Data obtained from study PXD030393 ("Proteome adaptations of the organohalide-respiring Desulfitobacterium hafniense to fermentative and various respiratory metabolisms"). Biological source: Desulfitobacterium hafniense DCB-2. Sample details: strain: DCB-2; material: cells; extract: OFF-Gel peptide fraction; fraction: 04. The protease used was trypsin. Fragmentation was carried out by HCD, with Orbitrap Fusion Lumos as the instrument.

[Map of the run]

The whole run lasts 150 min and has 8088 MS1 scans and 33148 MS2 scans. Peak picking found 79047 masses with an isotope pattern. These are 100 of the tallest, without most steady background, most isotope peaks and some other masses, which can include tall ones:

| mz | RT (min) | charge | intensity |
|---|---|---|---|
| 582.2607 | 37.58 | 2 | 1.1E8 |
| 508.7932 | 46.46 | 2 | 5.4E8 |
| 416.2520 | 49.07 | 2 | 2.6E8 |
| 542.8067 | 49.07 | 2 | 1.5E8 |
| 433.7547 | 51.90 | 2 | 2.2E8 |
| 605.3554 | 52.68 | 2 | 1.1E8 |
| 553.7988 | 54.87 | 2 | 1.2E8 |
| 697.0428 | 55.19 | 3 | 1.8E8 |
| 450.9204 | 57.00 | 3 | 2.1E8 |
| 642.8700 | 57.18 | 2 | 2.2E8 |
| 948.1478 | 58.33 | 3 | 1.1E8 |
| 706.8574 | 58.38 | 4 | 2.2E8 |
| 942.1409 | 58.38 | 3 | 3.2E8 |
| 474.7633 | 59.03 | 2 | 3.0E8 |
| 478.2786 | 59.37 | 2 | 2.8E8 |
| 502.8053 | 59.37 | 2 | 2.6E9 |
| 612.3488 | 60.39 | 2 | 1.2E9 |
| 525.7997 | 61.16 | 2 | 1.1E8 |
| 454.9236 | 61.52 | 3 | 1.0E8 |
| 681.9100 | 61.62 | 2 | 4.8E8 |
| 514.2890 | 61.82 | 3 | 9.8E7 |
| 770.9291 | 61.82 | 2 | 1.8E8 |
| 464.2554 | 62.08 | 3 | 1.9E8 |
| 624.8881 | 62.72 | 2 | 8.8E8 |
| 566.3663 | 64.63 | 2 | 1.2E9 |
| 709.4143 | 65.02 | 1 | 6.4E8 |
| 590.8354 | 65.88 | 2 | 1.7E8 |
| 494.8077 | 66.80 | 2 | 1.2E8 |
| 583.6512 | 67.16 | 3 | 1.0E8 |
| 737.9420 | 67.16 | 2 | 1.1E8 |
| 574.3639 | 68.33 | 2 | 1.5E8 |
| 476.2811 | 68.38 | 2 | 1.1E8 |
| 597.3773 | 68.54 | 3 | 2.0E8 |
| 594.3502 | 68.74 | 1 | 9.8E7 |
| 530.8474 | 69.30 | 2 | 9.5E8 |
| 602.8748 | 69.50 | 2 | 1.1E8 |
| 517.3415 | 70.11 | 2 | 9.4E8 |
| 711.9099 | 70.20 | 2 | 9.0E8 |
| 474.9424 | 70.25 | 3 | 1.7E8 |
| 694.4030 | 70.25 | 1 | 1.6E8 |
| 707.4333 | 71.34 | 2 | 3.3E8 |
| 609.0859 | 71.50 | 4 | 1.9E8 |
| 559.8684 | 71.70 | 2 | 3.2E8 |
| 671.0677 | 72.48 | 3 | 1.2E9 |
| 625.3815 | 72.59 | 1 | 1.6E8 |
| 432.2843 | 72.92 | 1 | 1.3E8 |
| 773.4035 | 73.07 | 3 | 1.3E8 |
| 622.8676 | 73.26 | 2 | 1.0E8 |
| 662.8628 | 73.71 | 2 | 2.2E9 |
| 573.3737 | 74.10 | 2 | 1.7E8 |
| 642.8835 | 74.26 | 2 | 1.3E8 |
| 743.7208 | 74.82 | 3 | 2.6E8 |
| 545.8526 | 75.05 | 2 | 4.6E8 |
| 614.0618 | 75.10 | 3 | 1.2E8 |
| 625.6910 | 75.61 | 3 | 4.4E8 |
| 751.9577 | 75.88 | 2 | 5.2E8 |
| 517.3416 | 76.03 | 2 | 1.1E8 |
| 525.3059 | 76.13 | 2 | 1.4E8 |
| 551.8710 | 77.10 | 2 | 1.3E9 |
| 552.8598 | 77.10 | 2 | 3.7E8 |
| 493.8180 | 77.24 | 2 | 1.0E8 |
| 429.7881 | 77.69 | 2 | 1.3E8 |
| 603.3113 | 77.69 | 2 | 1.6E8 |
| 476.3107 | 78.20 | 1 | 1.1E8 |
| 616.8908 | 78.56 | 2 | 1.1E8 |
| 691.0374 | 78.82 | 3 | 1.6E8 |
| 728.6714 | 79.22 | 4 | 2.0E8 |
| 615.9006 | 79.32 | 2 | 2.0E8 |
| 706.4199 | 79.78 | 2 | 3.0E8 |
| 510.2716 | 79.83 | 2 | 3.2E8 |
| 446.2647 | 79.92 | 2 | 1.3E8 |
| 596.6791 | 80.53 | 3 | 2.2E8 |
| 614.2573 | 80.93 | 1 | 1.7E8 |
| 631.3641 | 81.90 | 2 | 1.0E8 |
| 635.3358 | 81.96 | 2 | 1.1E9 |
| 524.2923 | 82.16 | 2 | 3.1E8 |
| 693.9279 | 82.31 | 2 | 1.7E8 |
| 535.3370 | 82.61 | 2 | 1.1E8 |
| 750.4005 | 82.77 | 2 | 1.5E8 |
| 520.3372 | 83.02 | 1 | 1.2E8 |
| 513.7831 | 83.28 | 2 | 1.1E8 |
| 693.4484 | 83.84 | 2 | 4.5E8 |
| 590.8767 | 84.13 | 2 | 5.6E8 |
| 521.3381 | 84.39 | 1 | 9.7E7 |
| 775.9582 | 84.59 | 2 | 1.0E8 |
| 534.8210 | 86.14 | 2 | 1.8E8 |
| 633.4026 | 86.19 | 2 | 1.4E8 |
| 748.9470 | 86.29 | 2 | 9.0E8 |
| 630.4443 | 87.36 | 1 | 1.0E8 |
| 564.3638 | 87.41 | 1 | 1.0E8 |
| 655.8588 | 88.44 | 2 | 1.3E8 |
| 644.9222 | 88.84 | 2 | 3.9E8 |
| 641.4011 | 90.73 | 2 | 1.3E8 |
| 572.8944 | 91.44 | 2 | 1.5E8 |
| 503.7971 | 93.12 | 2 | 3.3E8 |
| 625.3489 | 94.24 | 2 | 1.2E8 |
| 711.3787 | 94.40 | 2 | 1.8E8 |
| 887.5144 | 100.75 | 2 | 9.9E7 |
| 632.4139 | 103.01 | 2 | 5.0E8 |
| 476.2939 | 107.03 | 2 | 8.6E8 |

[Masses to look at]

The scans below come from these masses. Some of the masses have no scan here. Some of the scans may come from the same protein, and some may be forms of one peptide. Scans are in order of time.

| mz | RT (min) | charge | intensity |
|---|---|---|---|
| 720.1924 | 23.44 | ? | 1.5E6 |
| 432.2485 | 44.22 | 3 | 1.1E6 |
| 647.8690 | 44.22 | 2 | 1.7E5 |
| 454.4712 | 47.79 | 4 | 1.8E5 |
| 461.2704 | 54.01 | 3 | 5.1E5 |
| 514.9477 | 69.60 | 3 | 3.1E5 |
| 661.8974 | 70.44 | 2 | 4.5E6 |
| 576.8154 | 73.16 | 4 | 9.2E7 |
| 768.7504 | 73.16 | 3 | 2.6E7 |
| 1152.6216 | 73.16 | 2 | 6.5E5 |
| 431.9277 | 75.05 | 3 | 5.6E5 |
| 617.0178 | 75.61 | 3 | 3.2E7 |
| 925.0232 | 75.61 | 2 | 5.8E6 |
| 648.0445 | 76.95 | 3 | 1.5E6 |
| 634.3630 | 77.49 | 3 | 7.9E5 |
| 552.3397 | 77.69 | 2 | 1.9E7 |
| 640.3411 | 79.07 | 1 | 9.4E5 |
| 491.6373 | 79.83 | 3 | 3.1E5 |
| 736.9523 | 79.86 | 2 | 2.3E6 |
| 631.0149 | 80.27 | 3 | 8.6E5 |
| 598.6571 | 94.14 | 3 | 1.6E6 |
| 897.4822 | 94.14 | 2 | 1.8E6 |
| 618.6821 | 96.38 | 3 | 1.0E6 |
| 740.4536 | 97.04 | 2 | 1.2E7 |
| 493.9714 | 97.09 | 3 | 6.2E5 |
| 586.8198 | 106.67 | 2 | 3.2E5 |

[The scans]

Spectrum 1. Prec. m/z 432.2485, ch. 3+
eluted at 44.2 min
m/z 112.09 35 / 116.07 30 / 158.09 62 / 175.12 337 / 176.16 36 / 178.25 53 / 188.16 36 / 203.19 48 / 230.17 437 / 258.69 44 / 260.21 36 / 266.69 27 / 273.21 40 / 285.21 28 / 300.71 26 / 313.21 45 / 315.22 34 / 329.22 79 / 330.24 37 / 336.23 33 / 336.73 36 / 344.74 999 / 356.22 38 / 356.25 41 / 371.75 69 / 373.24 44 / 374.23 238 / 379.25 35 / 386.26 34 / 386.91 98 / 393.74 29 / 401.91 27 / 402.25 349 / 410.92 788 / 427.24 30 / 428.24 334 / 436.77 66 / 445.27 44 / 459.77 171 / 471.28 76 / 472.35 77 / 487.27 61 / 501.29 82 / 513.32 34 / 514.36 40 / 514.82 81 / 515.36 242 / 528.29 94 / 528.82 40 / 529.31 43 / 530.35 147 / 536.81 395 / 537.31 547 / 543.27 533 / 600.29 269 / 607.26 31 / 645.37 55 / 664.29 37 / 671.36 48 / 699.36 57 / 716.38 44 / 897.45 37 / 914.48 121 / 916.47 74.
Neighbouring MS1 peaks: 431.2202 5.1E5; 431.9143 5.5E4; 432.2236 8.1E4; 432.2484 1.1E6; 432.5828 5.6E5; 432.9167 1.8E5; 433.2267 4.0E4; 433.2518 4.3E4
Peak annotations:
y(1)+: 175.12
y(2)++: 266.69
y(4)++: 344.74
y(5)++: 402.25
y(6)++: 459.77
b(3)+: 607.26
b(4)+: 664.29
y(1)-NH3+: 158.09
y(2)-NH3+: 515.36
y(4)-NH3++: 336.23
y(5)-NH3++: 393.74
b(2)-CH4SO+: 428.24
b(3)-CH4SO+: 543.27
b(4)-CH4SO+: 600.29
b(5)-CH4SO+: 699.36
precursor-CH4SO+++: 410.92
internal GVK[TMT6plex]: 514.36
imm(R-NH3): 112.09
intact tag: 230.17
Putative peptide: [TMT6plex]-M[Oxidation]DDGVK[TMT6plex]R (prob. 99%)
Protein: Transcriptional regulator, Crp/Fnr family (Dhaf_0714, B8FVZ2)

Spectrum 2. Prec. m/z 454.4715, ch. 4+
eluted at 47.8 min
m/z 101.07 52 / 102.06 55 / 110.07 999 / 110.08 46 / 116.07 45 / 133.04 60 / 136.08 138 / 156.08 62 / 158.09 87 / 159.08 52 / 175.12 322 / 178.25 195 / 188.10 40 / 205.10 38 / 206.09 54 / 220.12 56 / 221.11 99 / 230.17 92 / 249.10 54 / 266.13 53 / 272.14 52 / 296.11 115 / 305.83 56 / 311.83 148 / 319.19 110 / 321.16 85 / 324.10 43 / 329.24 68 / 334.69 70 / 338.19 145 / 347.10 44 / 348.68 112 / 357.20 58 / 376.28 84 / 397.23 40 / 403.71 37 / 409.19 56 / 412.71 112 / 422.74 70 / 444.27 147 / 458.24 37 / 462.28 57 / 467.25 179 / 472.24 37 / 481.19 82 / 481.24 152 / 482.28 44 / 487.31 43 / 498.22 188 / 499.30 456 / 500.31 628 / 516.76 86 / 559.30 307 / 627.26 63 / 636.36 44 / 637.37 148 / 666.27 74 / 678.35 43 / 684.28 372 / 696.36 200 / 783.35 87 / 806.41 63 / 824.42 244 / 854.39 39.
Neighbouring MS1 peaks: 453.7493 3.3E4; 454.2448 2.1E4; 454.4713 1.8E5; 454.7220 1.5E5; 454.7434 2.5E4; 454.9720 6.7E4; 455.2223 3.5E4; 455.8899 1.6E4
Peak annotations:
y(1)+: 175.12
y(2)+: 338.19
y(3)+: 498.22
y(4)+: 627.26
y(5)+: 684.28
y(6)+: 783.35
y(7)+: 854.39
b(1)+: 329.24
b(2)+: 444.27
b(3)+: 559.30
b(4)+: 696.36
b(4)++: 348.68
b(5)+: 824.42
b(5)++: 412.71
b(6)++: 481.24
b(7)++: 516.76
y(1)-NH3+: 158.09
y(3)-NH3+: 481.19
y(5)-H2O+: 666.27
b(4)-H2O+: 678.35
b(5)-H2O+: 806.41
b(5)-H2O++: 403.71
b(6)-H2O++: 472.24
internal HQ: 266.13
internal C[Carbamidomethyl]Y-CO: 296.11
internal C[Carbamidomethyl]Y: 324.10
internal GEC[Carbamidomethyl]: 347.10
imm(Q): 101.07
imm(E): 102.06
imm(H): 110.07
imm(C(cam)): 133.04
imm(Y): 136.08
intact tag: 230.17
Putative peptide: [TMT6plex]-VDN[Deamidated]HQHAVGEC[Carbamidomethyl]YR (prob. 99%)
Protein: Valine--tRNA ligase (valS, B8FVG4)

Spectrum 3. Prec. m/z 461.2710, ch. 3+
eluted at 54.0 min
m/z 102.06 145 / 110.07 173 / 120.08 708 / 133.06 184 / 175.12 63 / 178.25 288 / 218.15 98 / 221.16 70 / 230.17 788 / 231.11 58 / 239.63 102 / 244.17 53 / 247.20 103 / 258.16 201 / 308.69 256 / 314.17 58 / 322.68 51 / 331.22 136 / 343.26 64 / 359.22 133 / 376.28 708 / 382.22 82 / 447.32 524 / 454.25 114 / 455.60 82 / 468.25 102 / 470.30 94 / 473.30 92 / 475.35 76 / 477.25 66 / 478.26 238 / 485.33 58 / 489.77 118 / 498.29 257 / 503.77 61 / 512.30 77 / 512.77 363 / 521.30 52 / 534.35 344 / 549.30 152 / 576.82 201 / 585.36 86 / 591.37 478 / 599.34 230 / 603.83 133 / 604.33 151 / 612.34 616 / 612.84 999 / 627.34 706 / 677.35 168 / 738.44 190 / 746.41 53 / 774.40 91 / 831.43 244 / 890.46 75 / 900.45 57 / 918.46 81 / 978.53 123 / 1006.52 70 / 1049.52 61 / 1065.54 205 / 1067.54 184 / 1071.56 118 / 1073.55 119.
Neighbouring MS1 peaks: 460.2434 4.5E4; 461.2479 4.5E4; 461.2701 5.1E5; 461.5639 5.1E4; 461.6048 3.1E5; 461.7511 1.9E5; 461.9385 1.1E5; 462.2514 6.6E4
Peak annotations:
y(1)+: 376.28
y(2)+: 447.32
y(3)+: 534.35
y(4)+: 591.37
y(5)+: 738.44
y(7)++: 512.30
b(1)+: 359.22
b(2)++: 258.16
b(3)++: 322.68
b(6)++: 468.25
b(7)+: 1006.52
b(7)++: 503.77
b(2)-NH3+: 498.29
b(3)-NH3+: 627.34
b(3)-NH3++: 314.17
b(4)-NH3+: 774.40
b(5)-NH3+: 831.43
b(6)-NH3+: 918.46
a(1)+: 331.22
a(7)+: 978.53
imm(E): 102.06
imm(F): 120.08
intact tag: 230.17
Putative peptide: [TMT6plex]-EREFGSAK[TMT6plex] (prob. 99%)
Protein: GreA/GreB family elongation factor (Dhaf_4883, B8G0E1)

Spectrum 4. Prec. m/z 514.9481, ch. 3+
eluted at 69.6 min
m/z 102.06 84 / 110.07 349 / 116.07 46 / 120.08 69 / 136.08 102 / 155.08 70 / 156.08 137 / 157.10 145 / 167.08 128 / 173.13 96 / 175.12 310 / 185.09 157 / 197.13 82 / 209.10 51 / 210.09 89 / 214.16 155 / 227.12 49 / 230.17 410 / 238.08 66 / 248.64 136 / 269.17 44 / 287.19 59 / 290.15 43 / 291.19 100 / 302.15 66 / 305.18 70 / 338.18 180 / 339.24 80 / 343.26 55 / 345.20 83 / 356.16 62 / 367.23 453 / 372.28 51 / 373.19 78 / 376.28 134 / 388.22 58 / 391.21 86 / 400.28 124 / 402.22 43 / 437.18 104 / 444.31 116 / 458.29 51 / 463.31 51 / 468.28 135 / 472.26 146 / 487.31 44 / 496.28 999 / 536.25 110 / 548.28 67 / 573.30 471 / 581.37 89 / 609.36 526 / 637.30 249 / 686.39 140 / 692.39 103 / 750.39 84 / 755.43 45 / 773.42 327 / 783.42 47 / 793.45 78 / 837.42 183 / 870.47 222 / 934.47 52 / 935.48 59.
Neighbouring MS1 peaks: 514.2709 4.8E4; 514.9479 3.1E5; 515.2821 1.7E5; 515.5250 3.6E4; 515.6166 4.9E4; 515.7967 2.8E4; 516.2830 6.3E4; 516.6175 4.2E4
Peak annotations:
y(1)+: 175.12
y(2)+: 290.15
y(3)+: 437.18
y(4)+: 536.25
y(5)+: 637.30
y(6)+: 750.39
y(7)+: 837.42
y(8)+: 934.47
b(1)+: 367.23
b(2)+: 496.28
b(2)++: 248.64
b(3)+: 609.36
b(3)++: 305.18
b(5)+: 793.45
y(3)-CH4SO+: 373.19
y(3)-H2O++: 210.09
y(4)-CH4SO+: 472.26
y(5)-CH4SO+: 573.30
y(6)-CH4SO+: 686.39
y(7)-CH4SO+: 773.42
y(8)-CH4SO+: 870.47
b(4)-NH3++: 345.20
b(5)-H2O++: 388.22
a(1)+: 339.24
a(2)+: 468.28
a(3)+: 581.37
internal PS-CO: 157.10
internal PS-H2O: 167.08
internal PS: 185.09
imm(H): 110.07
intact tag: 230.17
y(8)+ isotope: 935.48
Putative peptide: [TMT6plex]-HQ[Deamidated]LPSITVM[Oxidation]DR (prob. 99%)
Protein: Valine--tRNA ligase (valS, B8FVG4)

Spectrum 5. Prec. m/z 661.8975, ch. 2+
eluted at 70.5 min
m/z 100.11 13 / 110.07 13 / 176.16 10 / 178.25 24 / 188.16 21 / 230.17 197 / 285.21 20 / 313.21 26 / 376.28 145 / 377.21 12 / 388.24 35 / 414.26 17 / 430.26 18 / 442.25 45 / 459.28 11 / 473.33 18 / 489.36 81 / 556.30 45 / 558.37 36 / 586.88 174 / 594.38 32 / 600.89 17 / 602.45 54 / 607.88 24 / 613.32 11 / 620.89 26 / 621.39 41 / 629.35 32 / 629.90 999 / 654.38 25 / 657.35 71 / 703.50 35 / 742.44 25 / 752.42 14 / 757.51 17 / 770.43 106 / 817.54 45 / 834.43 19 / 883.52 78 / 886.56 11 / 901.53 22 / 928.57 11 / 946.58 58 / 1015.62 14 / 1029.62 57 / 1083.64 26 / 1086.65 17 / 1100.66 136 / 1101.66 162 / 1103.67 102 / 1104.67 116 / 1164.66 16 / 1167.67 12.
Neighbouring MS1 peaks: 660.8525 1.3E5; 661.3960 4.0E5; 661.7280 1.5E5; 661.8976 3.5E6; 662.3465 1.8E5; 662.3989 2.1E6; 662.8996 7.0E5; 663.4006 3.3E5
Peak annotations:
y(1)+: 376.28
y(2)+: 489.36
y(3)+: 602.45
y(4)+: 703.50
y(5)+: 817.54
y(6)+: 946.58
b(1)+: 377.21
b(5)+: 834.43
y(6)-H2O+: 928.57
b(2)-CH4SO+: 442.25
b(3)-CH4SO+: 556.30
b(4)-CH4SO+: 657.35
b(5)-CH4SO+: 770.43
b(6)-CH4SO+: 883.52
precursor-CH4SO++: 629.90
intact tag: 230.17
Putative peptide: [TMT6plex]-M[Oxidation]ENTLIK[TMT6plex] (prob. 90%)
Protein: Asparagine--tRNA ligase (asnS, Q24MK1)

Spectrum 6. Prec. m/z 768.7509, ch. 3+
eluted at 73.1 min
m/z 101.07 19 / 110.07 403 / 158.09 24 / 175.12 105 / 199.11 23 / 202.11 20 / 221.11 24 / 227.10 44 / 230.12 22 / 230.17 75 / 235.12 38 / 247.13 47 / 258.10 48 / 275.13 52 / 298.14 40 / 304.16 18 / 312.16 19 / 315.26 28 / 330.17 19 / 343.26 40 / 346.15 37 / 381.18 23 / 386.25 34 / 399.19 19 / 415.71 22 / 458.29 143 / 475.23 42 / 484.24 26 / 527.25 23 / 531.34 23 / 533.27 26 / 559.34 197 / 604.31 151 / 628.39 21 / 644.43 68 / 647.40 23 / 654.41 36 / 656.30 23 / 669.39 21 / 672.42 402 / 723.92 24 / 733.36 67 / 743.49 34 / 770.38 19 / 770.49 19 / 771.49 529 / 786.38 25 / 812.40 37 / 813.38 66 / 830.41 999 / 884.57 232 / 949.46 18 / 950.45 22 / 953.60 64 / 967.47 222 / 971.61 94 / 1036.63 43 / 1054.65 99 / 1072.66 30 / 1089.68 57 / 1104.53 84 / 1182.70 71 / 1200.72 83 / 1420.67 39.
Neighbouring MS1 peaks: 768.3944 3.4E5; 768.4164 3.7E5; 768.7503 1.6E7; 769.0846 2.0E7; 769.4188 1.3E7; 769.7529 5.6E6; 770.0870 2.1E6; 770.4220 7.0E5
Peak annotations:
y(1)+: 175.12
y(2)+: 304.16
y(4)+: 533.27
y(5)+: 604.31
y(6)+: 733.36
y(7)+: 830.41
y(7)++: 415.71
y(8)+: 967.47
y(8)++: 484.24
y(9)+: 1104.53
y(12)+: 1420.67
b(1)+: 343.26
b(2)+: 458.29
b(3)+: 559.34
b(4)+: 672.42
b(5)+: 771.49
b(6)+: 884.57
b(7)+: 971.61
b(8)+: 1072.66
b(9)+: 1200.72
b(10)++: 669.39
y(1)-NH3+: 158.09
y(7)-H2O+: 812.40
y(7)-NH3+: 813.38
y(8)-H2O+: 949.46
y(8)-NH3+: 950.45
y(8)-H2O++: 475.23
b(4)-H2O+: 654.41
b(7)-H2O+: 953.60
b(8)-H2O+: 1054.65
b(9)-H2O+: 1182.70
a(1)+: 315.26
a(3)+: 531.34
a(4)+: 644.43
a(5)+: 743.49
internal PE-CO: 199.11
internal PE: 227.10
internal TQ: 230.12
internal HP: 235.12
internal HH-CO: 247.13
internal HH: 275.13
internal PEA: 298.14
internal DTI-H2O: 312.16
internal DTI: 330.17
internal PEAT: 399.19
internal PEATQ: 527.25
internal PEATQE: 656.30
imm(Q): 101.07
imm(H): 110.07
intact tag: 230.17
Putative peptide: [TMT6plex]-IDTIVISTQHHPEATQER (prob. 99%)
Protein: S-adenosylmethionine synthase (metK, B8FSB9)

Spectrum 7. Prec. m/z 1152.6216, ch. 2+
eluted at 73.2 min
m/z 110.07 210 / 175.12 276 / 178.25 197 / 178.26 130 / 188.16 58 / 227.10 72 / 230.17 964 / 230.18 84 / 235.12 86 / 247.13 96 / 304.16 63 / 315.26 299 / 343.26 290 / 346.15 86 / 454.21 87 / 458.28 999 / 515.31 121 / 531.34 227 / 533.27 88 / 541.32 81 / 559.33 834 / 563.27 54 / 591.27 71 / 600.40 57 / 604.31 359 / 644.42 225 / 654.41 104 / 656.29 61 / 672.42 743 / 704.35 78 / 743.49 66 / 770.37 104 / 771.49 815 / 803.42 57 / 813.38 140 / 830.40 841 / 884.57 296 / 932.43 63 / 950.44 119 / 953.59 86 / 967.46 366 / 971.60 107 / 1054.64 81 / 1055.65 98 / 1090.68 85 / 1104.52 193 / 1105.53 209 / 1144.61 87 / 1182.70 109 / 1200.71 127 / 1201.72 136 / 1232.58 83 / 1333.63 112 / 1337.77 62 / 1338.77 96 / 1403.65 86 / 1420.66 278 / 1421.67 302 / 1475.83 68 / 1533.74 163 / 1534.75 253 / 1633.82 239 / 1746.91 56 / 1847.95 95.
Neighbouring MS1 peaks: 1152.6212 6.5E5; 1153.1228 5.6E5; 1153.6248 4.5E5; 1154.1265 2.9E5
Same neutral mass as scan 6, at another charge and at about the same time. Shared peaks include that scan's y(1)+, y(2)+, y(4)+, y(5)+, y(7)+, y(8)+, y(9)+ and y(12)+.
Peak annotations:
y(1)+: 175.12
y(2)+: 304.16
y(4)+: 533.27
y(5)+: 604.31
y(7)+: 830.40
y(8)+: 967.46
y(9)+: 1104.52
y(10)+: 1232.58
y(11)+: 1333.63
y(12)+: 1420.66
y(13)+: 1533.74
b(1)+: 343.26
b(2)+: 458.28
b(3)+: 559.33
b(4)+: 672.42
b(5)+: 771.49
b(6)+: 884.57
b(7)+: 971.60
b(9)+: 1200.71
b(10)+: 1337.77
y(7)-NH3+: 813.38
y(8)-NH3+: 950.44
y(12)-NH3+: 1403.65
b(3)-H2O+: 541.32
b(4)-H2O+: 654.41
b(7)-H2O+: 953.59
b(8)-H2O+: 1054.64
b(9)-H2O+: 1182.70
a(1)+: 315.26
a(3)+: 531.34
a(4)+: 644.42
a(5)+: 743.49
internal PE: 227.10
internal HP: 235.12
internal STQH: 454.21
internal PEATQE: 656.29
imm(H): 110.07
intact tag: 230.17
b(8)-H2O+ isotope: 1055.65
y(9)+ isotope: 1105.53
b(9)+ isotope: 1201.72
b(10)+ isotope: 1338.77
y(12)+ isotope: 1421.67
y(13)+ isotope: 1534.75
Putative peptide: [TMT6plex]-IDTIVISTQHHPEATQER (prob. 99%)
Protein: S-adenosylmethionine synthase (metK, B8FSB9)

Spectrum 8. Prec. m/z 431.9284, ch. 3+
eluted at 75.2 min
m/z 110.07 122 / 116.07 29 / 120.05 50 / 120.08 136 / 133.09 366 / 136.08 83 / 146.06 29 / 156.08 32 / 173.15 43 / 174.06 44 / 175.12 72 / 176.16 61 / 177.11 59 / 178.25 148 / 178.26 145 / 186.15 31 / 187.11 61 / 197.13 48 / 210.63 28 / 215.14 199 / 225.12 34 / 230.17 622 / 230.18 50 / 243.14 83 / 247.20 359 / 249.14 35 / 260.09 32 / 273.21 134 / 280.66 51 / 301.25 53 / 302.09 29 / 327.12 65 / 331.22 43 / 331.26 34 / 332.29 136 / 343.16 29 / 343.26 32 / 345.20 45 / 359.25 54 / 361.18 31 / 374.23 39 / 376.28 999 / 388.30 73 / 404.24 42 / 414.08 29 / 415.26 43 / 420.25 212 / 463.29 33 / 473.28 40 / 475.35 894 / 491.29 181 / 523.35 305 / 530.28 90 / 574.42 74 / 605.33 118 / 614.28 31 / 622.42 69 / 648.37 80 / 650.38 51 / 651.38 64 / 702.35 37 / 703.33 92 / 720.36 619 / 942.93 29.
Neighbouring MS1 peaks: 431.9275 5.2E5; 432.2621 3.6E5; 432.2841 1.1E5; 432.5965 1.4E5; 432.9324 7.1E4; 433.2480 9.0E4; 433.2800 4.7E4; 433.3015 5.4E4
Peak annotations:
y(1)+: 376.28
y(2)+: 475.35
y(3)+: 574.42
b(1)+: 420.25
b(2)+: 491.29
b(3)+: 605.33
b(4)+: 720.36
y(1)-NH3+: 359.25
b(2)-H2O+: 473.28
b(4)-H2O+: 702.35
b(4)-NH3+: 703.33
a(2)+: 463.29
intact tag: 230.17
Putative peptide: [TMT6plex]-W[Trp->Kynurenin]ANDVVK[TMT6plex] (prob. 90%)
Protein: Citryl-CoA lyase (Dhaf_3086, B8G048)

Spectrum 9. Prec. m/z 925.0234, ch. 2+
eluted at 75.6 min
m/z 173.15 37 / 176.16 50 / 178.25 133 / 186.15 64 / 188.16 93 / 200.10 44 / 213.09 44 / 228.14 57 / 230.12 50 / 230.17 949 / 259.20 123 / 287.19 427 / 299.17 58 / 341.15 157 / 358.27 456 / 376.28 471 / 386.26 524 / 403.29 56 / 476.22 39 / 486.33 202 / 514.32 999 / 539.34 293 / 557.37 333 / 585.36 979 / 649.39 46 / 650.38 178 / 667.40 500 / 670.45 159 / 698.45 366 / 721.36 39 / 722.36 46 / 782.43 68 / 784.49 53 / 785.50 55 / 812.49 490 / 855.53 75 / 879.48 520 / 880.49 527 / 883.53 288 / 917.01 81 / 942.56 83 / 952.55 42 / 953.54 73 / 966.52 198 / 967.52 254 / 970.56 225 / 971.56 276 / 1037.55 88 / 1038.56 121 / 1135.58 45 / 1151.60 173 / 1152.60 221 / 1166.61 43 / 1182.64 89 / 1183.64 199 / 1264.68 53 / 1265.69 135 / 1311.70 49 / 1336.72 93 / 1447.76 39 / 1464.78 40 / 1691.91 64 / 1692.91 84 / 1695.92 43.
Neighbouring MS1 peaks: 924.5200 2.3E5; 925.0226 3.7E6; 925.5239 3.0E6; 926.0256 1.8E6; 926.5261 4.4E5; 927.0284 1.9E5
Peak annotations:
y(1)+: 376.28
y(2)+: 539.34
y(3)+: 667.40
y(4)+: 782.43
y(5)+: 879.48
y(6)+: 966.52
y(7)+: 1037.55
y(8)+: 1151.60
y(9)+: 1264.68
b(1)+: 287.19
b(2)+: 386.26
b(3)+: 514.32
b(4)+: 585.36
b(5)+: 698.45
b(6)+: 812.49
b(7)+: 883.53
b(8)+: 970.56
b(10)+: 1182.64
y(3)-H2O+: 649.39
y(3)-NH3+: 650.38
b(8)-H2O+: 952.55
b(8)-NH3+: 953.54
a(1)+: 259.20
a(2)+: 358.27
a(3)+: 486.33
a(4)+: 557.37
a(5)+: 670.45
a(6)+: 784.49
a(7)+: 855.53
a(8)+: 942.56
internal QA: 200.10
internal PD: 213.09
internal VQ: 228.14
internal VQA: 299.17
internal PDQ: 341.15
intact tag: 230.17
y(5)+ isotope: 880.49
b(8)+ isotope: 971.56
y(8)+ isotope: 1152.60
Putative peptide: [TMT6plex]-GVQAINASPDQYK[TMT6plex] (prob. 99%)
Protein: NMT1/THI5 like domain protein (Dhaf_2659, B8FW73)

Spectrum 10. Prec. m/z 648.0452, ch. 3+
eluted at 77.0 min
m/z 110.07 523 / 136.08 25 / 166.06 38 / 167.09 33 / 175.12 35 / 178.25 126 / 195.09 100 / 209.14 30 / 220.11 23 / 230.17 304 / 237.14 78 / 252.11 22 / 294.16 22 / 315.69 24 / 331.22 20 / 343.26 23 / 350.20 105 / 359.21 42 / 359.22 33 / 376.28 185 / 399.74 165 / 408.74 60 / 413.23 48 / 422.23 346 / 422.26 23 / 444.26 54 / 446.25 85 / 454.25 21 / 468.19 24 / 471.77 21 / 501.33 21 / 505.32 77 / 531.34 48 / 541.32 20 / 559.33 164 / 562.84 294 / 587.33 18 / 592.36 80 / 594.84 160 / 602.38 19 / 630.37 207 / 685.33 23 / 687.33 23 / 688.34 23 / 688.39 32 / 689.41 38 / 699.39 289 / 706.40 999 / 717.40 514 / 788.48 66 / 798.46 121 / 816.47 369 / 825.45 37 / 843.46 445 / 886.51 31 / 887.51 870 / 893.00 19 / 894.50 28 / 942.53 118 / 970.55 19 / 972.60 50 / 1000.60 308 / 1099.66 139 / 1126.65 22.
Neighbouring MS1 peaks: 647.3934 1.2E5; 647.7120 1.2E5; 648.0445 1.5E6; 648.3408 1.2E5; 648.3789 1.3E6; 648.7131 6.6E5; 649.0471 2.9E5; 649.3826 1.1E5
Peak annotations:
y(1)+: 376.28
y(2)+: 505.32
y(3)+: 592.36
y(5)+: 706.40
y(6)+: 843.46
y(6)++: 422.23
y(7)+: 942.53
y(7)++: 471.77
y(9)+: 1126.65
b(1)+: 359.22
b(2)+: 446.25
b(3)+: 559.33
b(4)+: 630.37
b(5)+: 717.40
b(6)+: 816.47
b(7)+: 887.51
b(8)+: 1000.60
b(9)+: 1099.66
y(5)-H2O+: 688.39
y(6)-H2O+: 825.45
y(6)-H2O++: 413.23
b(3)-H2O+: 541.32
b(5)-H2O+: 699.39
b(6)-H2O+: 798.46
a(1)+: 331.22
a(3)+: 531.34
a(4)+: 602.38
a(5)+: 689.41
a(6)+: 788.48
a(8)+: 972.60
internal HG-CO: 167.09
internal HG: 195.09
internal VH-CO: 209.14
internal VH: 237.14
internal HGG: 252.11
internal VHG: 294.16
imm(H): 110.07
intact tag: 230.17
Putative peptide: [TMT6plex]-ESIASVAIVHGGSEK[TMT6plex] (prob. 99%)
Protein: DegV family protein (Dhaf_2816, B8FXC1)

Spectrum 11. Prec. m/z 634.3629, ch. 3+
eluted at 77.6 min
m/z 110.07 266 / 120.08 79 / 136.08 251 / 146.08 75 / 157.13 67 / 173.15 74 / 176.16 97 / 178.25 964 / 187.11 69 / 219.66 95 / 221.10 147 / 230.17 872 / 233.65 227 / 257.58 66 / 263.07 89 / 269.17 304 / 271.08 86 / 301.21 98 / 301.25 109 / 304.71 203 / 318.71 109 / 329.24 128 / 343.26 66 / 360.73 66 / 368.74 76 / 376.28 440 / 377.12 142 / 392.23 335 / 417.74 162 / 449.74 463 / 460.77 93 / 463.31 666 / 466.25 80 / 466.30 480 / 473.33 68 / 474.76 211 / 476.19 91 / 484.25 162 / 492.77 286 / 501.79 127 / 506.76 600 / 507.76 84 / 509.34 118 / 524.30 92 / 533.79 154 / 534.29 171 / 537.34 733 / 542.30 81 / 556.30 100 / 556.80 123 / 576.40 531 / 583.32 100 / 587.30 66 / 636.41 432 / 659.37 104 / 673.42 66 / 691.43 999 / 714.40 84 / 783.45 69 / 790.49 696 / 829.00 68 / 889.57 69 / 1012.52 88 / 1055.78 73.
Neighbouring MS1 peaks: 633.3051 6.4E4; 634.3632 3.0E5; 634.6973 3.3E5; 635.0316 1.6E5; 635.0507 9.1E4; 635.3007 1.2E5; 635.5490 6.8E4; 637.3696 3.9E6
Peak annotations:
y(1)+: 376.28
y(2)+: 463.31
y(3)+: 576.40
y(4)+: 691.43
y(5)+: 790.49
y(6)+: 889.57
b(1)+: 329.24
b(2)+: 466.30
b(2)++: 233.65
b(3)+: 537.34
b(3)++: 269.17
b(4)+: 636.41
b(4)++: 318.71
b(5)+: 783.45
b(5)++: 392.23
b(6)++: 449.74
b(7)+: 1012.52
b(7)++: 506.76
b(8)++: 556.30
y(4)-H2O+: 673.42
a(1)+: 301.25
a(3)+: 509.34
internal M[Oxidation]D: 263.07
internal M[Oxidation]DN: 377.12
internal VM[Oxidation]DN: 476.19
imm(H): 110.07
intact tag: 230.17
b(8)++ isotope: 556.80
Putative peptide: [TMT6plex]-VHAVM[Oxidation]DNVVDLSK[TMT6plex] (prob. 99%)
Protein: Methyl-accepting chemotaxis sensory transducer (Dhaf_4888, B8G0E6)

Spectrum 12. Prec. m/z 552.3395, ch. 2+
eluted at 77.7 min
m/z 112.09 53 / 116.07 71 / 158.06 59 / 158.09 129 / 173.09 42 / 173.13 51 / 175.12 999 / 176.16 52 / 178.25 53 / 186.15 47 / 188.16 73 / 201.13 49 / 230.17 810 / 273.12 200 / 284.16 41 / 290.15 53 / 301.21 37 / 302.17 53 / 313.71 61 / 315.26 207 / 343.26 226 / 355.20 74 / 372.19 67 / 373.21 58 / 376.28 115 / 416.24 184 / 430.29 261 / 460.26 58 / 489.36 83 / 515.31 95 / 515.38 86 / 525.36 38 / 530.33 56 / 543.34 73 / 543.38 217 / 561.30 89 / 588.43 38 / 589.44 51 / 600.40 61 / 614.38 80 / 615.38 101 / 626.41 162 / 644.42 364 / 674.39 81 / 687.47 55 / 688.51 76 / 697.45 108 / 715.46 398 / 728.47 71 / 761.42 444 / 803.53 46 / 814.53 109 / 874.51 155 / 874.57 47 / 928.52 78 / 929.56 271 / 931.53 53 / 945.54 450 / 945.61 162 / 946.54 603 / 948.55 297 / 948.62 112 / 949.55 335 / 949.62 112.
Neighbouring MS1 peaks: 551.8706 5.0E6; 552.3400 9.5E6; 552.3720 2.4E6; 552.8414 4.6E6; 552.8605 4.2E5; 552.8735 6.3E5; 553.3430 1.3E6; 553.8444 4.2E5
Peak annotations:
y(1)+: 175.12
y(2)+: 290.15
y(4)+: 460.26
y(5)+: 561.30
y(6)+: 674.39
y(7)+: 761.42
b(1)+: 343.26
b(2)+: 430.29
b(3)+: 543.38
b(4)+: 644.42
b(5)+: 715.46
b(6)+: 814.53
b(7)+: 929.56
y(1)-NH3+: 158.09
y(2)-NH3+: 273.12
y(3)-NH3+: 372.19
b(3)-H2O+: 525.36
b(4)-H2O+: 626.41
b(5)-H2O+: 697.45
a(1)+: 315.26
a(3)+: 515.38
a(5)+: 687.47
precursor-H2O++: 543.34
internal TA: 173.09
internal SI-CO: 173.13
internal SI: 201.13
internal SIT-H2O: 284.16
internal SIT: 302.17
internal SITA: 373.21
imm(R-NH3): 112.09
intact tag: 230.17
Putative peptide: [TMT6plex]-ISITAVDR (prob. 99%)
Protein: GreA/GreB family elongation factor (Dhaf_4883, B8G0E1)

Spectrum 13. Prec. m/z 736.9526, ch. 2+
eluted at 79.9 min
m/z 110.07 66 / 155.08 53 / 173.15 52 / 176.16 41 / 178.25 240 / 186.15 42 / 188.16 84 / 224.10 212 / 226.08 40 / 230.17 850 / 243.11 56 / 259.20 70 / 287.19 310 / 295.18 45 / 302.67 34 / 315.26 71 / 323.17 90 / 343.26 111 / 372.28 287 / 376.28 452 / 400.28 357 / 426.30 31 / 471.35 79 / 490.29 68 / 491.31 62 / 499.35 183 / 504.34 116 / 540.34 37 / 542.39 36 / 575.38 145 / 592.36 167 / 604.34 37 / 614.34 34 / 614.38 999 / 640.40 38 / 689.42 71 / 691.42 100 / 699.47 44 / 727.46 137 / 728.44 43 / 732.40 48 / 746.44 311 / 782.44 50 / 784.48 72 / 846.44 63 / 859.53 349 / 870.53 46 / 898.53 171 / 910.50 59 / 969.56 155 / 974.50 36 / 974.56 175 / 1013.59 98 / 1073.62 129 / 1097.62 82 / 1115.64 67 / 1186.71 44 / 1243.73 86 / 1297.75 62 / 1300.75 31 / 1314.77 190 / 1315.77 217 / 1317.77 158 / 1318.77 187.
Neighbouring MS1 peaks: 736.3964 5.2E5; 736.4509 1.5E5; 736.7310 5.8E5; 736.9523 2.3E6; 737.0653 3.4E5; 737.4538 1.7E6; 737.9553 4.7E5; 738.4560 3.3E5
Peak annotations:
y(1)+: 376.28
y(2)+: 504.34
y(3)+: 575.38
y(4)+: 689.42
y(5)+: 746.44
y(6)+: 859.53
y(7)+: 974.56
y(8)+: 1073.62
y(9)+: 1186.71
b(1)+: 287.19
b(2)+: 400.28
b(3)+: 499.35
b(4)+: 614.38
b(5)+: 727.46
b(6)+: 784.48
b(7)+: 898.53
b(8)+: 969.56
b(9)+: 1097.62
a(1)+: 259.20
a(2)+: 372.28
a(3)+: 471.35
a(5)+: 699.47
a(7)+: 870.53
precursor-NH3++: 728.44
internal GNA: 243.11
intact tag: 230.17
Putative peptide: [TMT6plex]-GIVDIGNAQK[TMT6plex] (prob. 99%)
Protein: Acetaldehyde dehydrogenase (Dhaf_1244, B8G186)

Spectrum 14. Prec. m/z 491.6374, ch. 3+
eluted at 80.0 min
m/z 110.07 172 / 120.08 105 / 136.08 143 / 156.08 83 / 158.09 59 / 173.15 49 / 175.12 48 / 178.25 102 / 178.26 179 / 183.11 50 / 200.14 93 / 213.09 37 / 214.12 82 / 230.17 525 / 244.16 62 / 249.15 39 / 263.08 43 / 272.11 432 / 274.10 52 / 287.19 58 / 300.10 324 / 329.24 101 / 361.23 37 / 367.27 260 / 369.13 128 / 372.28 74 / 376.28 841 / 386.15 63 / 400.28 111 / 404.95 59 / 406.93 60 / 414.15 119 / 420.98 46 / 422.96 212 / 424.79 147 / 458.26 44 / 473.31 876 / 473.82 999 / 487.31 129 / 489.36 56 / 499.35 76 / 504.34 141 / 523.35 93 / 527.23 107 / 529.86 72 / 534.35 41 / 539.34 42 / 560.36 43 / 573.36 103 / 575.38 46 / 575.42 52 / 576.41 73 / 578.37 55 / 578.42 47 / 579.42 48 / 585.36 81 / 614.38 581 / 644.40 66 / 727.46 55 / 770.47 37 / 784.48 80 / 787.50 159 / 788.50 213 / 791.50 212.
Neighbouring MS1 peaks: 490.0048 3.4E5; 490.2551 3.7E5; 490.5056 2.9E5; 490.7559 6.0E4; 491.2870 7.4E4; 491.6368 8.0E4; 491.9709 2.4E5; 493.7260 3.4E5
Same neutral mass as scan 13, at another charge and at about the same time. The peaks in common include that scan's b(2)+, b(3)+, b(4)+, b(5)+, b(6)+, y(1)+, y(2)+ and y(3)+.
Peak annotations:
y(1)+: 376.28
y(2)+: 504.34
y(3)+: 575.38
b(1)+: 287.19
b(2)+: 400.28
b(3)+: 499.35
b(4)+: 614.38
b(5)+: 727.46
b(6)+: 784.48
y(2)-NH3+: 487.31
y(2)-NH3++: 244.16
a(2)+: 372.28
intact tag: 230.17
Putative peptide: [TMT6plex]-GIVDIGNAQK[TMT6plex] (prob. 99%)
Protein: Acetaldehyde dehydrogenase (Dhaf_1244, B8G186)

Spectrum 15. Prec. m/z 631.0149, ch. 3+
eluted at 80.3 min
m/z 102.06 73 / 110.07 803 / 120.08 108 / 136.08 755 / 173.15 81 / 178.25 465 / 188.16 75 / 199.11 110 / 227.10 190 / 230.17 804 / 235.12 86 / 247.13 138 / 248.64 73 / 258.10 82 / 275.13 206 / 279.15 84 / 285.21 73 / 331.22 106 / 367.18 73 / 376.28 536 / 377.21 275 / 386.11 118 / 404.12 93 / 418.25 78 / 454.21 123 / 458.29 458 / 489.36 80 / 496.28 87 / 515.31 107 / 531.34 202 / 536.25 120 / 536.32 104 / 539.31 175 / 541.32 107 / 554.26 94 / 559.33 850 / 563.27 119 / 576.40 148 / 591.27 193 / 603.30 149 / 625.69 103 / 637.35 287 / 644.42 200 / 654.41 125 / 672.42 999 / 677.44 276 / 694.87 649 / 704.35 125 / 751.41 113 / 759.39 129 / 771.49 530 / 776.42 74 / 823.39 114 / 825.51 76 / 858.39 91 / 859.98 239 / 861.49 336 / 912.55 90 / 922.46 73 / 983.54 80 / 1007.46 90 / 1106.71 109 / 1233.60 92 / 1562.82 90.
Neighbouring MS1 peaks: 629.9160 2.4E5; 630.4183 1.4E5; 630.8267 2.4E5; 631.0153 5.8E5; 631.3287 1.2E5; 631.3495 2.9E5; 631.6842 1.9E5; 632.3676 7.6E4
Against scan 7, the neutral mass is about 413.21 Da lighter. The peaks in common include that scan's b(2)+, b(3)+, b(4)+ and b(5)+. Moved by the same mass: scan 7's y(8)+ to 554.26 (y(5)+ here), y(12)+ to 1007.46 (y(9)+ here).
Peak annotations:
y(5)+: 554.26
y(9)+: 1007.46
b(2)+: 458.29
b(3)+: 559.33
b(4)+: 672.42
b(5)+: 771.49
y(1)-H2O+: 102.06
y(5)-H2O+: 536.25
b(3)-H2O+: 541.32
b(4)-H2O+: 654.41
a(3)+: 531.34
a(4)+: 644.42
internal TQH: 367.18
internal STQH: 454.21
imm(H): 110.07
intact tag: 230.17
Putative peptide: [TMT6plex]-IDTIVISTQHHPEAT (prob. 85%)
Protein: S-adenosylmethionine synthase (metK, B8FSB9)

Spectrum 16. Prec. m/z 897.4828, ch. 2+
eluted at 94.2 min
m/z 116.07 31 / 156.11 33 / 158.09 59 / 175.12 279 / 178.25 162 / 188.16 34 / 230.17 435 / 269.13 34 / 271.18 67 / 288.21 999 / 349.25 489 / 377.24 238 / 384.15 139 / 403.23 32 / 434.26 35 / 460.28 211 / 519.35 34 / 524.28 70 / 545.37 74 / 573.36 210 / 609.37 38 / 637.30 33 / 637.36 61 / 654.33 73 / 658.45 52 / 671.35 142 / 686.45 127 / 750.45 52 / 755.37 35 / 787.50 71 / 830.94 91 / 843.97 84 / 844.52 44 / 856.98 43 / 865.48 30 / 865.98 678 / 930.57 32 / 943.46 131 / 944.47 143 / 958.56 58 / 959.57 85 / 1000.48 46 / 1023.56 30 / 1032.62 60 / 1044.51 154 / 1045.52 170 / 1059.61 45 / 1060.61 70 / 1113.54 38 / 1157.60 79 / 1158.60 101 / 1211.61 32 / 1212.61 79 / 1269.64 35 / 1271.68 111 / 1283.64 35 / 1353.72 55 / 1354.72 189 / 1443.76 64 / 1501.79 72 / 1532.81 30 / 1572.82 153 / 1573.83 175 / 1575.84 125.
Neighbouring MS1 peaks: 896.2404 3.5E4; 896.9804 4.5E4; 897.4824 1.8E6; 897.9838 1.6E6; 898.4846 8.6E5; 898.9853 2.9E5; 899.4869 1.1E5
Peak annotations:
y(1)+: 175.12
y(2)+: 288.21
y(3)+: 403.23
y(6)+: 671.35
y(9)+: 943.46
y(10)+: 1044.51
y(11)+: 1157.60
b(1)+: 377.24
b(2)+: 524.28
b(3)+: 637.36
b(4)+: 750.45
y(1)-NH3+: 158.09
y(2)-NH3+: 271.18
y(6)-NH3+: 654.33
y(7)-NH3+: 755.37
y(13)-CH4SO+: 1353.72
b(2)-CH4SO+: 460.28
b(3)-CH4SO+: 573.36
b(4)-CH4SO+: 686.45
b(5)-CH4SO+: 787.50
b(6)-CH4SO+: 844.52
b(7)-CH4SO+: 958.56
b(8)-CH4SO+: 1059.61
a(1)+: 349.25
a(3)+: 609.37
precursor-CH4SO++: 865.48
internal PGN: 269.13
internal PGND: 384.15
intact tag: 230.17
y(9)+ isotope: 944.47
y(10)+ isotope: 1045.52
y(11)+ isotope: 1158.60
Putative peptide: [TMT6plex]-FM[Oxidation]LITGNTPGNDLR (prob. 99%)
Protein: Valine--tRNA ligase (valS, B8FVG4)

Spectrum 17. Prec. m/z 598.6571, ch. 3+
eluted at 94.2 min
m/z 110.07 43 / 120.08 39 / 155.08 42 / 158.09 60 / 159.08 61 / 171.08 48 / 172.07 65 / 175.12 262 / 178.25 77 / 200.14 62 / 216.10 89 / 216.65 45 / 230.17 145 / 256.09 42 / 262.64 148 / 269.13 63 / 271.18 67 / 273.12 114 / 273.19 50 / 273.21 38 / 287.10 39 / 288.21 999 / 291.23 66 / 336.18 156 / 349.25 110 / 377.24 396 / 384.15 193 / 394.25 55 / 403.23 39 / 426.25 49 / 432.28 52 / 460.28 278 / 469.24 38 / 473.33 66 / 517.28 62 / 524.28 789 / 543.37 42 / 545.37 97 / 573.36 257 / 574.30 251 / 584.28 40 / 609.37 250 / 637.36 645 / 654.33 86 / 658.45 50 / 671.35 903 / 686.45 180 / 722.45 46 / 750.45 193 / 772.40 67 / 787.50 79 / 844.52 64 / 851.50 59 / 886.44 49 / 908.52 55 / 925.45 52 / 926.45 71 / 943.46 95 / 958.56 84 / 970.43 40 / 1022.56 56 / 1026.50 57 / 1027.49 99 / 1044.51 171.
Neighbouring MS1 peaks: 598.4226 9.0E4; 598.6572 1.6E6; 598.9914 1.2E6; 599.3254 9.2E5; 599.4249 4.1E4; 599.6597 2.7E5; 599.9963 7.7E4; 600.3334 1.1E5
The same neutral mass as scan 16, in a different charge state and at about the same time. Shared peaks include scan 16's b(3)+, b(4)+, y(1)+, y(2)+, y(3)+, y(6)+, y(9)+ and y(10)+.
Peak annotations:
y(1)+: 175.12
y(2)+: 288.21
y(3)+: 403.23
y(4)+: 517.28
y(5)+: 574.30
y(6)+: 671.35
y(6)++: 336.18
y(7)+: 772.40
y(8)+: 886.44
y(9)+: 943.46
y(10)+: 1044.51
b(1)+: 377.24
b(2)+: 524.28
b(3)+: 637.36
b(4)+: 750.45
b(5)+: 851.50
b(6)+: 908.52
b(7)+: 1022.56
y(1)-NH3+: 158.09
y(2)-NH3+: 271.18
y(6)-NH3+: 654.33
y(9)-H2O+: 925.45
y(9)-NH3+: 926.45
y(10)-H2O+: 1026.50
y(10)-NH3+: 1027.49
b(2)-CH4SO+: 460.28
b(3)-CH4SO+: 573.36
b(4)-CH4SO+: 686.45
b(5)-CH4SO+: 787.50
b(6)-CH4SO+: 844.52
b(7)-CH4SO+: 958.56
a(1)+: 349.25
a(3)+: 609.37
a(4)+: 722.45
internal PG: 155.08
internal TG: 159.08
internal GN: 172.07
internal NT: 216.10
internal PGN: 269.13
internal TGN: 273.12
internal GND: 287.10
internal PGND: 384.15
imm(F): 120.08
intact tag: 230.17
Putative peptide: [TMT6plex]-FM[Oxidation]LITGNTPGNDLR (prob. 99%)
Protein: Valine--tRNA ligase (valS, B8FVG4)

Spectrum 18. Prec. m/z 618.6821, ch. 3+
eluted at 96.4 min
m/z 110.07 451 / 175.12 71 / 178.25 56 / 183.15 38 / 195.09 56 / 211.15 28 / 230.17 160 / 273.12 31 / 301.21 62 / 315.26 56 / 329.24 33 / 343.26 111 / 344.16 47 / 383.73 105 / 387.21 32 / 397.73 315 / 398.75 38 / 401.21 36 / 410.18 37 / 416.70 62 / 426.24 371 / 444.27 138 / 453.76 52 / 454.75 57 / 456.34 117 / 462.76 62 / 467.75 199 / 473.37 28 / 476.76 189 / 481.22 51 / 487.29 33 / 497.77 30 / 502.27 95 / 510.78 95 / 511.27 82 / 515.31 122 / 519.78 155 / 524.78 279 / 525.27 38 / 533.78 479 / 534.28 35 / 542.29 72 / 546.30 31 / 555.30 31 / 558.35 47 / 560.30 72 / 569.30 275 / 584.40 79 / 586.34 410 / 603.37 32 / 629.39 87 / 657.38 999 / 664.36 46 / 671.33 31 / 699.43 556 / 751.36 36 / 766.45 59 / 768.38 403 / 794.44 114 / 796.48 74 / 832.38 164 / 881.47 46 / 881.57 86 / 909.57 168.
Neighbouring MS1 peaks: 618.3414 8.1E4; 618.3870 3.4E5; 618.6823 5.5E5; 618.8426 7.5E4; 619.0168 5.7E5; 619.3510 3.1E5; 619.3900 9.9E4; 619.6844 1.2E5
Peak annotations:
y(1)+: 175.12
y(6)+: 832.38
y(6)++: 416.70
b(1)+: 343.26
b(2)+: 456.34
b(3)+: 584.40
b(4)+: 699.43
b(5)+: 796.48
b(6)+: 909.57
y(4)-CH4SO+: 542.29
y(5)-CH4SO+: 671.33
y(6)-CH4SO+: 768.38
y(7)-CH4SO+: 881.47
y(9)-H2O++: 569.30
a(1)+: 315.26
a(6)+: 881.57
imm(H): 110.07
intact tag: 230.17
Putative peptide: [TMT6plex]-IIQDPLIPEM[Oxidation]FHR (prob. 99%)
Protein: Transcriptional regulator, Crp/Fnr family (Dhaf_0714, B8FVZ2)

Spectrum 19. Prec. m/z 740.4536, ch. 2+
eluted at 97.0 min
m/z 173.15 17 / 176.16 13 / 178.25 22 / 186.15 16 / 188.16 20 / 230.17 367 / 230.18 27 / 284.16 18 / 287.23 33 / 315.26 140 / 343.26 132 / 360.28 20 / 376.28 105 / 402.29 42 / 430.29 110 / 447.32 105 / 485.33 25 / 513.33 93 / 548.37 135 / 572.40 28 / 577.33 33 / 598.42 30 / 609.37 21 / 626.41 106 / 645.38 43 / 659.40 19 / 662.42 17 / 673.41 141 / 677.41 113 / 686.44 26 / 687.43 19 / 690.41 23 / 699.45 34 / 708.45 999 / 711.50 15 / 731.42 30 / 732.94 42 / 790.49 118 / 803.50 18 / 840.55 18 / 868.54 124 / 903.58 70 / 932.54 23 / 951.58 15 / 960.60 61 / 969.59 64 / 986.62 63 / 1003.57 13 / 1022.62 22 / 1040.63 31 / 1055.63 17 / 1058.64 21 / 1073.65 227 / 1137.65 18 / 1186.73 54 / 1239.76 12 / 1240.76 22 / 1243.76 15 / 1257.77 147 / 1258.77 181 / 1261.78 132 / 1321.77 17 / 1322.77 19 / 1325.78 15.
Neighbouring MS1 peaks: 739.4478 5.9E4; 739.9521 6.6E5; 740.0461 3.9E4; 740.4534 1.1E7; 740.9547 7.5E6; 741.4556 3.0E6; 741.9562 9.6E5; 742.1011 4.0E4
Peak annotations:
y(1)+: 376.28
y(2)+: 447.32
y(3)+: 548.37
y(4)+: 677.41
y(5)+: 790.49
y(6)+: 903.58
y(8)+: 1137.65
b(1)+: 343.26
b(2)+: 430.29
b(3)+: 577.33
b(4)+: 690.41
b(5)+: 803.50
b(6)+: 932.54
y(4)-H2O+: 659.40
y(7)-CH4SO+: 986.62
y(8)-CH4SO+: 1073.65
b(3)-CH4SO+: 513.33
b(4)-CH4SO+: 626.41
b(6)-CH4SO+: 868.54
b(7)-CH4SO+: 969.59
b(8)-CH4SO+: 1040.63
a(1)+: 315.26
a(2)+: 402.29
a(4)+: 662.42
precursor-CH4SO++: 708.45
intact tag: 230.17
Putative peptide: [TMT6plex]-ISM[Oxidation]LLETAK[TMT6plex] (prob. 99%)
Protein: Citryl-CoA lyase (Dhaf_3086, B8G048)

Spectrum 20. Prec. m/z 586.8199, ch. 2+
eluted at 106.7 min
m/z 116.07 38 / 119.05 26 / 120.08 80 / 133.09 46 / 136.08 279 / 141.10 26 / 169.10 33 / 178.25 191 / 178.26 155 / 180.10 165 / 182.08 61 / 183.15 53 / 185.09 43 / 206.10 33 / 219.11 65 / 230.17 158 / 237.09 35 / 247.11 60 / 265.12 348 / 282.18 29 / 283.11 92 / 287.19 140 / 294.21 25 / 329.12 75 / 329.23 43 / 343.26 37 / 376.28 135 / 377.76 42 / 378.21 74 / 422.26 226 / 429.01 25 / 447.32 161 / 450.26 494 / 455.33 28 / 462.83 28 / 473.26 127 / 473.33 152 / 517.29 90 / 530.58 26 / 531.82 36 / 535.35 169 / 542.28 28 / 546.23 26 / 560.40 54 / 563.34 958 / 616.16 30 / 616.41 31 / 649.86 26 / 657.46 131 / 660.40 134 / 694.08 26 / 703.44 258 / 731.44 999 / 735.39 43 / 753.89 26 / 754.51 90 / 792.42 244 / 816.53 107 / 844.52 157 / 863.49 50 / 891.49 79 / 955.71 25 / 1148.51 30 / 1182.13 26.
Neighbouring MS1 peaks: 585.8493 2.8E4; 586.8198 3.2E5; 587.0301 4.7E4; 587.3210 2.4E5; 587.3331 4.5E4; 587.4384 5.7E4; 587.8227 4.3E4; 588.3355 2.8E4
Peak annotations:
y(1)+: 182.08
y(2)+: 329.12
b(1)+: 287.19
b(2)+: 450.26
b(3)+: 563.34
b(4)+: 660.40
b(5)+: 731.44
b(6)+: 844.52
y(2)-CH4SO+: 265.12
y(3)-CH4SO+: 378.21
a(2)+: 422.26
a(3)+: 535.35
a(5)+: 703.44
a(6)+: 816.53
internal PA-CO: 141.10
internal PA: 169.10
internal LPA: 282.18
imm(Y): 136.08
intact tag: 230.17
Putative peptide: [TMT6plex]-GYLPALM[Oxidation]Y (prob. 99%)
Protein: VanW family protein (Dhaf_3060, B8G022)

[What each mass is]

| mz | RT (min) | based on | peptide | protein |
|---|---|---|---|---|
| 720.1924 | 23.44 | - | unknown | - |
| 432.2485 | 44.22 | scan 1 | [TMT6plex]-M[Oxidation]DDGVK[TMT6plex]R | Transcriptional regulator, Crp/Fnr family (B8FVZ2) |
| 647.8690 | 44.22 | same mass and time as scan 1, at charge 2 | [TMT6plex]-M[Oxidation]DDGVK[TMT6plex]R | Transcriptional regulator, Crp/Fnr family (B8FVZ2) |
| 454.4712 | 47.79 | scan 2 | [TMT6plex]-VDN[Deamidated]HQHAVGEC[Carbamidomethyl]YR | valS |
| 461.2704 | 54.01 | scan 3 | [TMT6plex]-EREFGSAK[TMT6plex] | GreA/GreB family elongation factor (B8G0E1) |
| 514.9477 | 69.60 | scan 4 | [TMT6plex]-HQ[Deamidated]LPSITVM[Oxidation]DR | valS |
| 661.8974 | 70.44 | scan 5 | [TMT6plex]-M[Oxidation]ENTLIK[TMT6plex] | asnS |
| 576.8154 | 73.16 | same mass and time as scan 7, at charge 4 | [TMT6plex]-IDTIVISTQHHPEATQER | metK |
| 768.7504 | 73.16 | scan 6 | [TMT6plex]-IDTIVISTQHHPEATQER | metK |
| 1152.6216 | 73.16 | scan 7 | [TMT6plex]-IDTIVISTQHHPEATQER | metK |
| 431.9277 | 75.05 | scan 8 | [TMT6plex]-W[Trp->Kynurenin]ANDVVK[TMT6plex] | Citryl-CoA lyase (B8G048) |
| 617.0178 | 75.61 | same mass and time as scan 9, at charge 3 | [TMT6plex]-GVQAINASPDQYK[TMT6plex] | NMT1/THI5 like domain protein (B8FW73) |
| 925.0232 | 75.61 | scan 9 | [TMT6plex]-GVQAINASPDQYK[TMT6plex] | NMT1/THI5 like domain protein (B8FW73) |
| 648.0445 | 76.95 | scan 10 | [TMT6plex]-ESIASVAIVHGGSEK[TMT6plex] | DegV family protein (B8FXC1) |
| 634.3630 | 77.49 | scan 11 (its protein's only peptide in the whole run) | [TMT6plex]-VHAVM[Oxidation]DNVVDLSK[TMT6plex] | Methyl-accepting chemotaxis sensory transducer (B8G0E6) (rests on one peptide) |
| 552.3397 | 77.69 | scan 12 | [TMT6plex]-ISITAVDR | GreA/GreB family elongation factor (B8G0E1) |
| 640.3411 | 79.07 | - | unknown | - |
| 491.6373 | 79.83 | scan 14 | [TMT6plex]-GIVDIGNAQK[TMT6plex] | Dhaf_1244 |
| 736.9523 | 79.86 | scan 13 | [TMT6plex]-GIVDIGNAQK[TMT6plex] | Dhaf_1244 |
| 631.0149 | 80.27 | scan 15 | [TMT6plex]-IDTIVISTQHHPEAT | metK |
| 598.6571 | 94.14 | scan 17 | [TMT6plex]-FM[Oxidation]LITGNTPGNDLR | valS |
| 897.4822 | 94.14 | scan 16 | [TMT6plex]-FM[Oxidation]LITGNTPGNDLR | valS |
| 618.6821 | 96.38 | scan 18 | [TMT6plex]-IIQDPLIPEM[Oxidation]FHR | Transcriptional regulator, Crp/Fnr family (B8FVZ2) |
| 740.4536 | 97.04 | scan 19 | [TMT6plex]-ISM[Oxidation]LLETAK[TMT6plex] | Citryl-CoA lyase (B8G048) |
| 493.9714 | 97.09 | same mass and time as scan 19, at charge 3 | [TMT6plex]-ISM[Oxidation]LLETAK[TMT6plex] | Citryl-CoA lyase (B8G048) |
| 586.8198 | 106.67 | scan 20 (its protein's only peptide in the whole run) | [TMT6plex]-GYLPALM[Oxidation]Y | VanW family protein (B8G022) (rests on one peptide) |

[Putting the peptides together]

- Scans 1 and 18: 2 peptides of Transcriptional regulator, Crp/Fnr family (Dhaf_0714, B8FVZ2). These scans cover residues 1-20 of its 232 residues.
- Scans 2, 4, 16 and 17: 3 peptides of Valine--tRNA ligase (valS, B8FVG4). These scans cover residues 292-302, 338-350 and 552-565 of its 881 residues.
- Scans 3 and 12: 2 peptides of GreA/GreB family elongation factor (Dhaf_4883, B8G0E1). These scans cover residues 5-12 and 22-29 of its 138 residues.
- Scans 6, 7 and 15: 2 peptides of S-adenosylmethionine synthase (metK, B8FSB9). These scans cover residues 192-209 of its 396 residues.
- Scans 8 and 19: 2 peptides of Citryl-CoA lyase (Dhaf_3086, B8G048). These scans cover residues 124-132 and 243-249 of its 295 residues.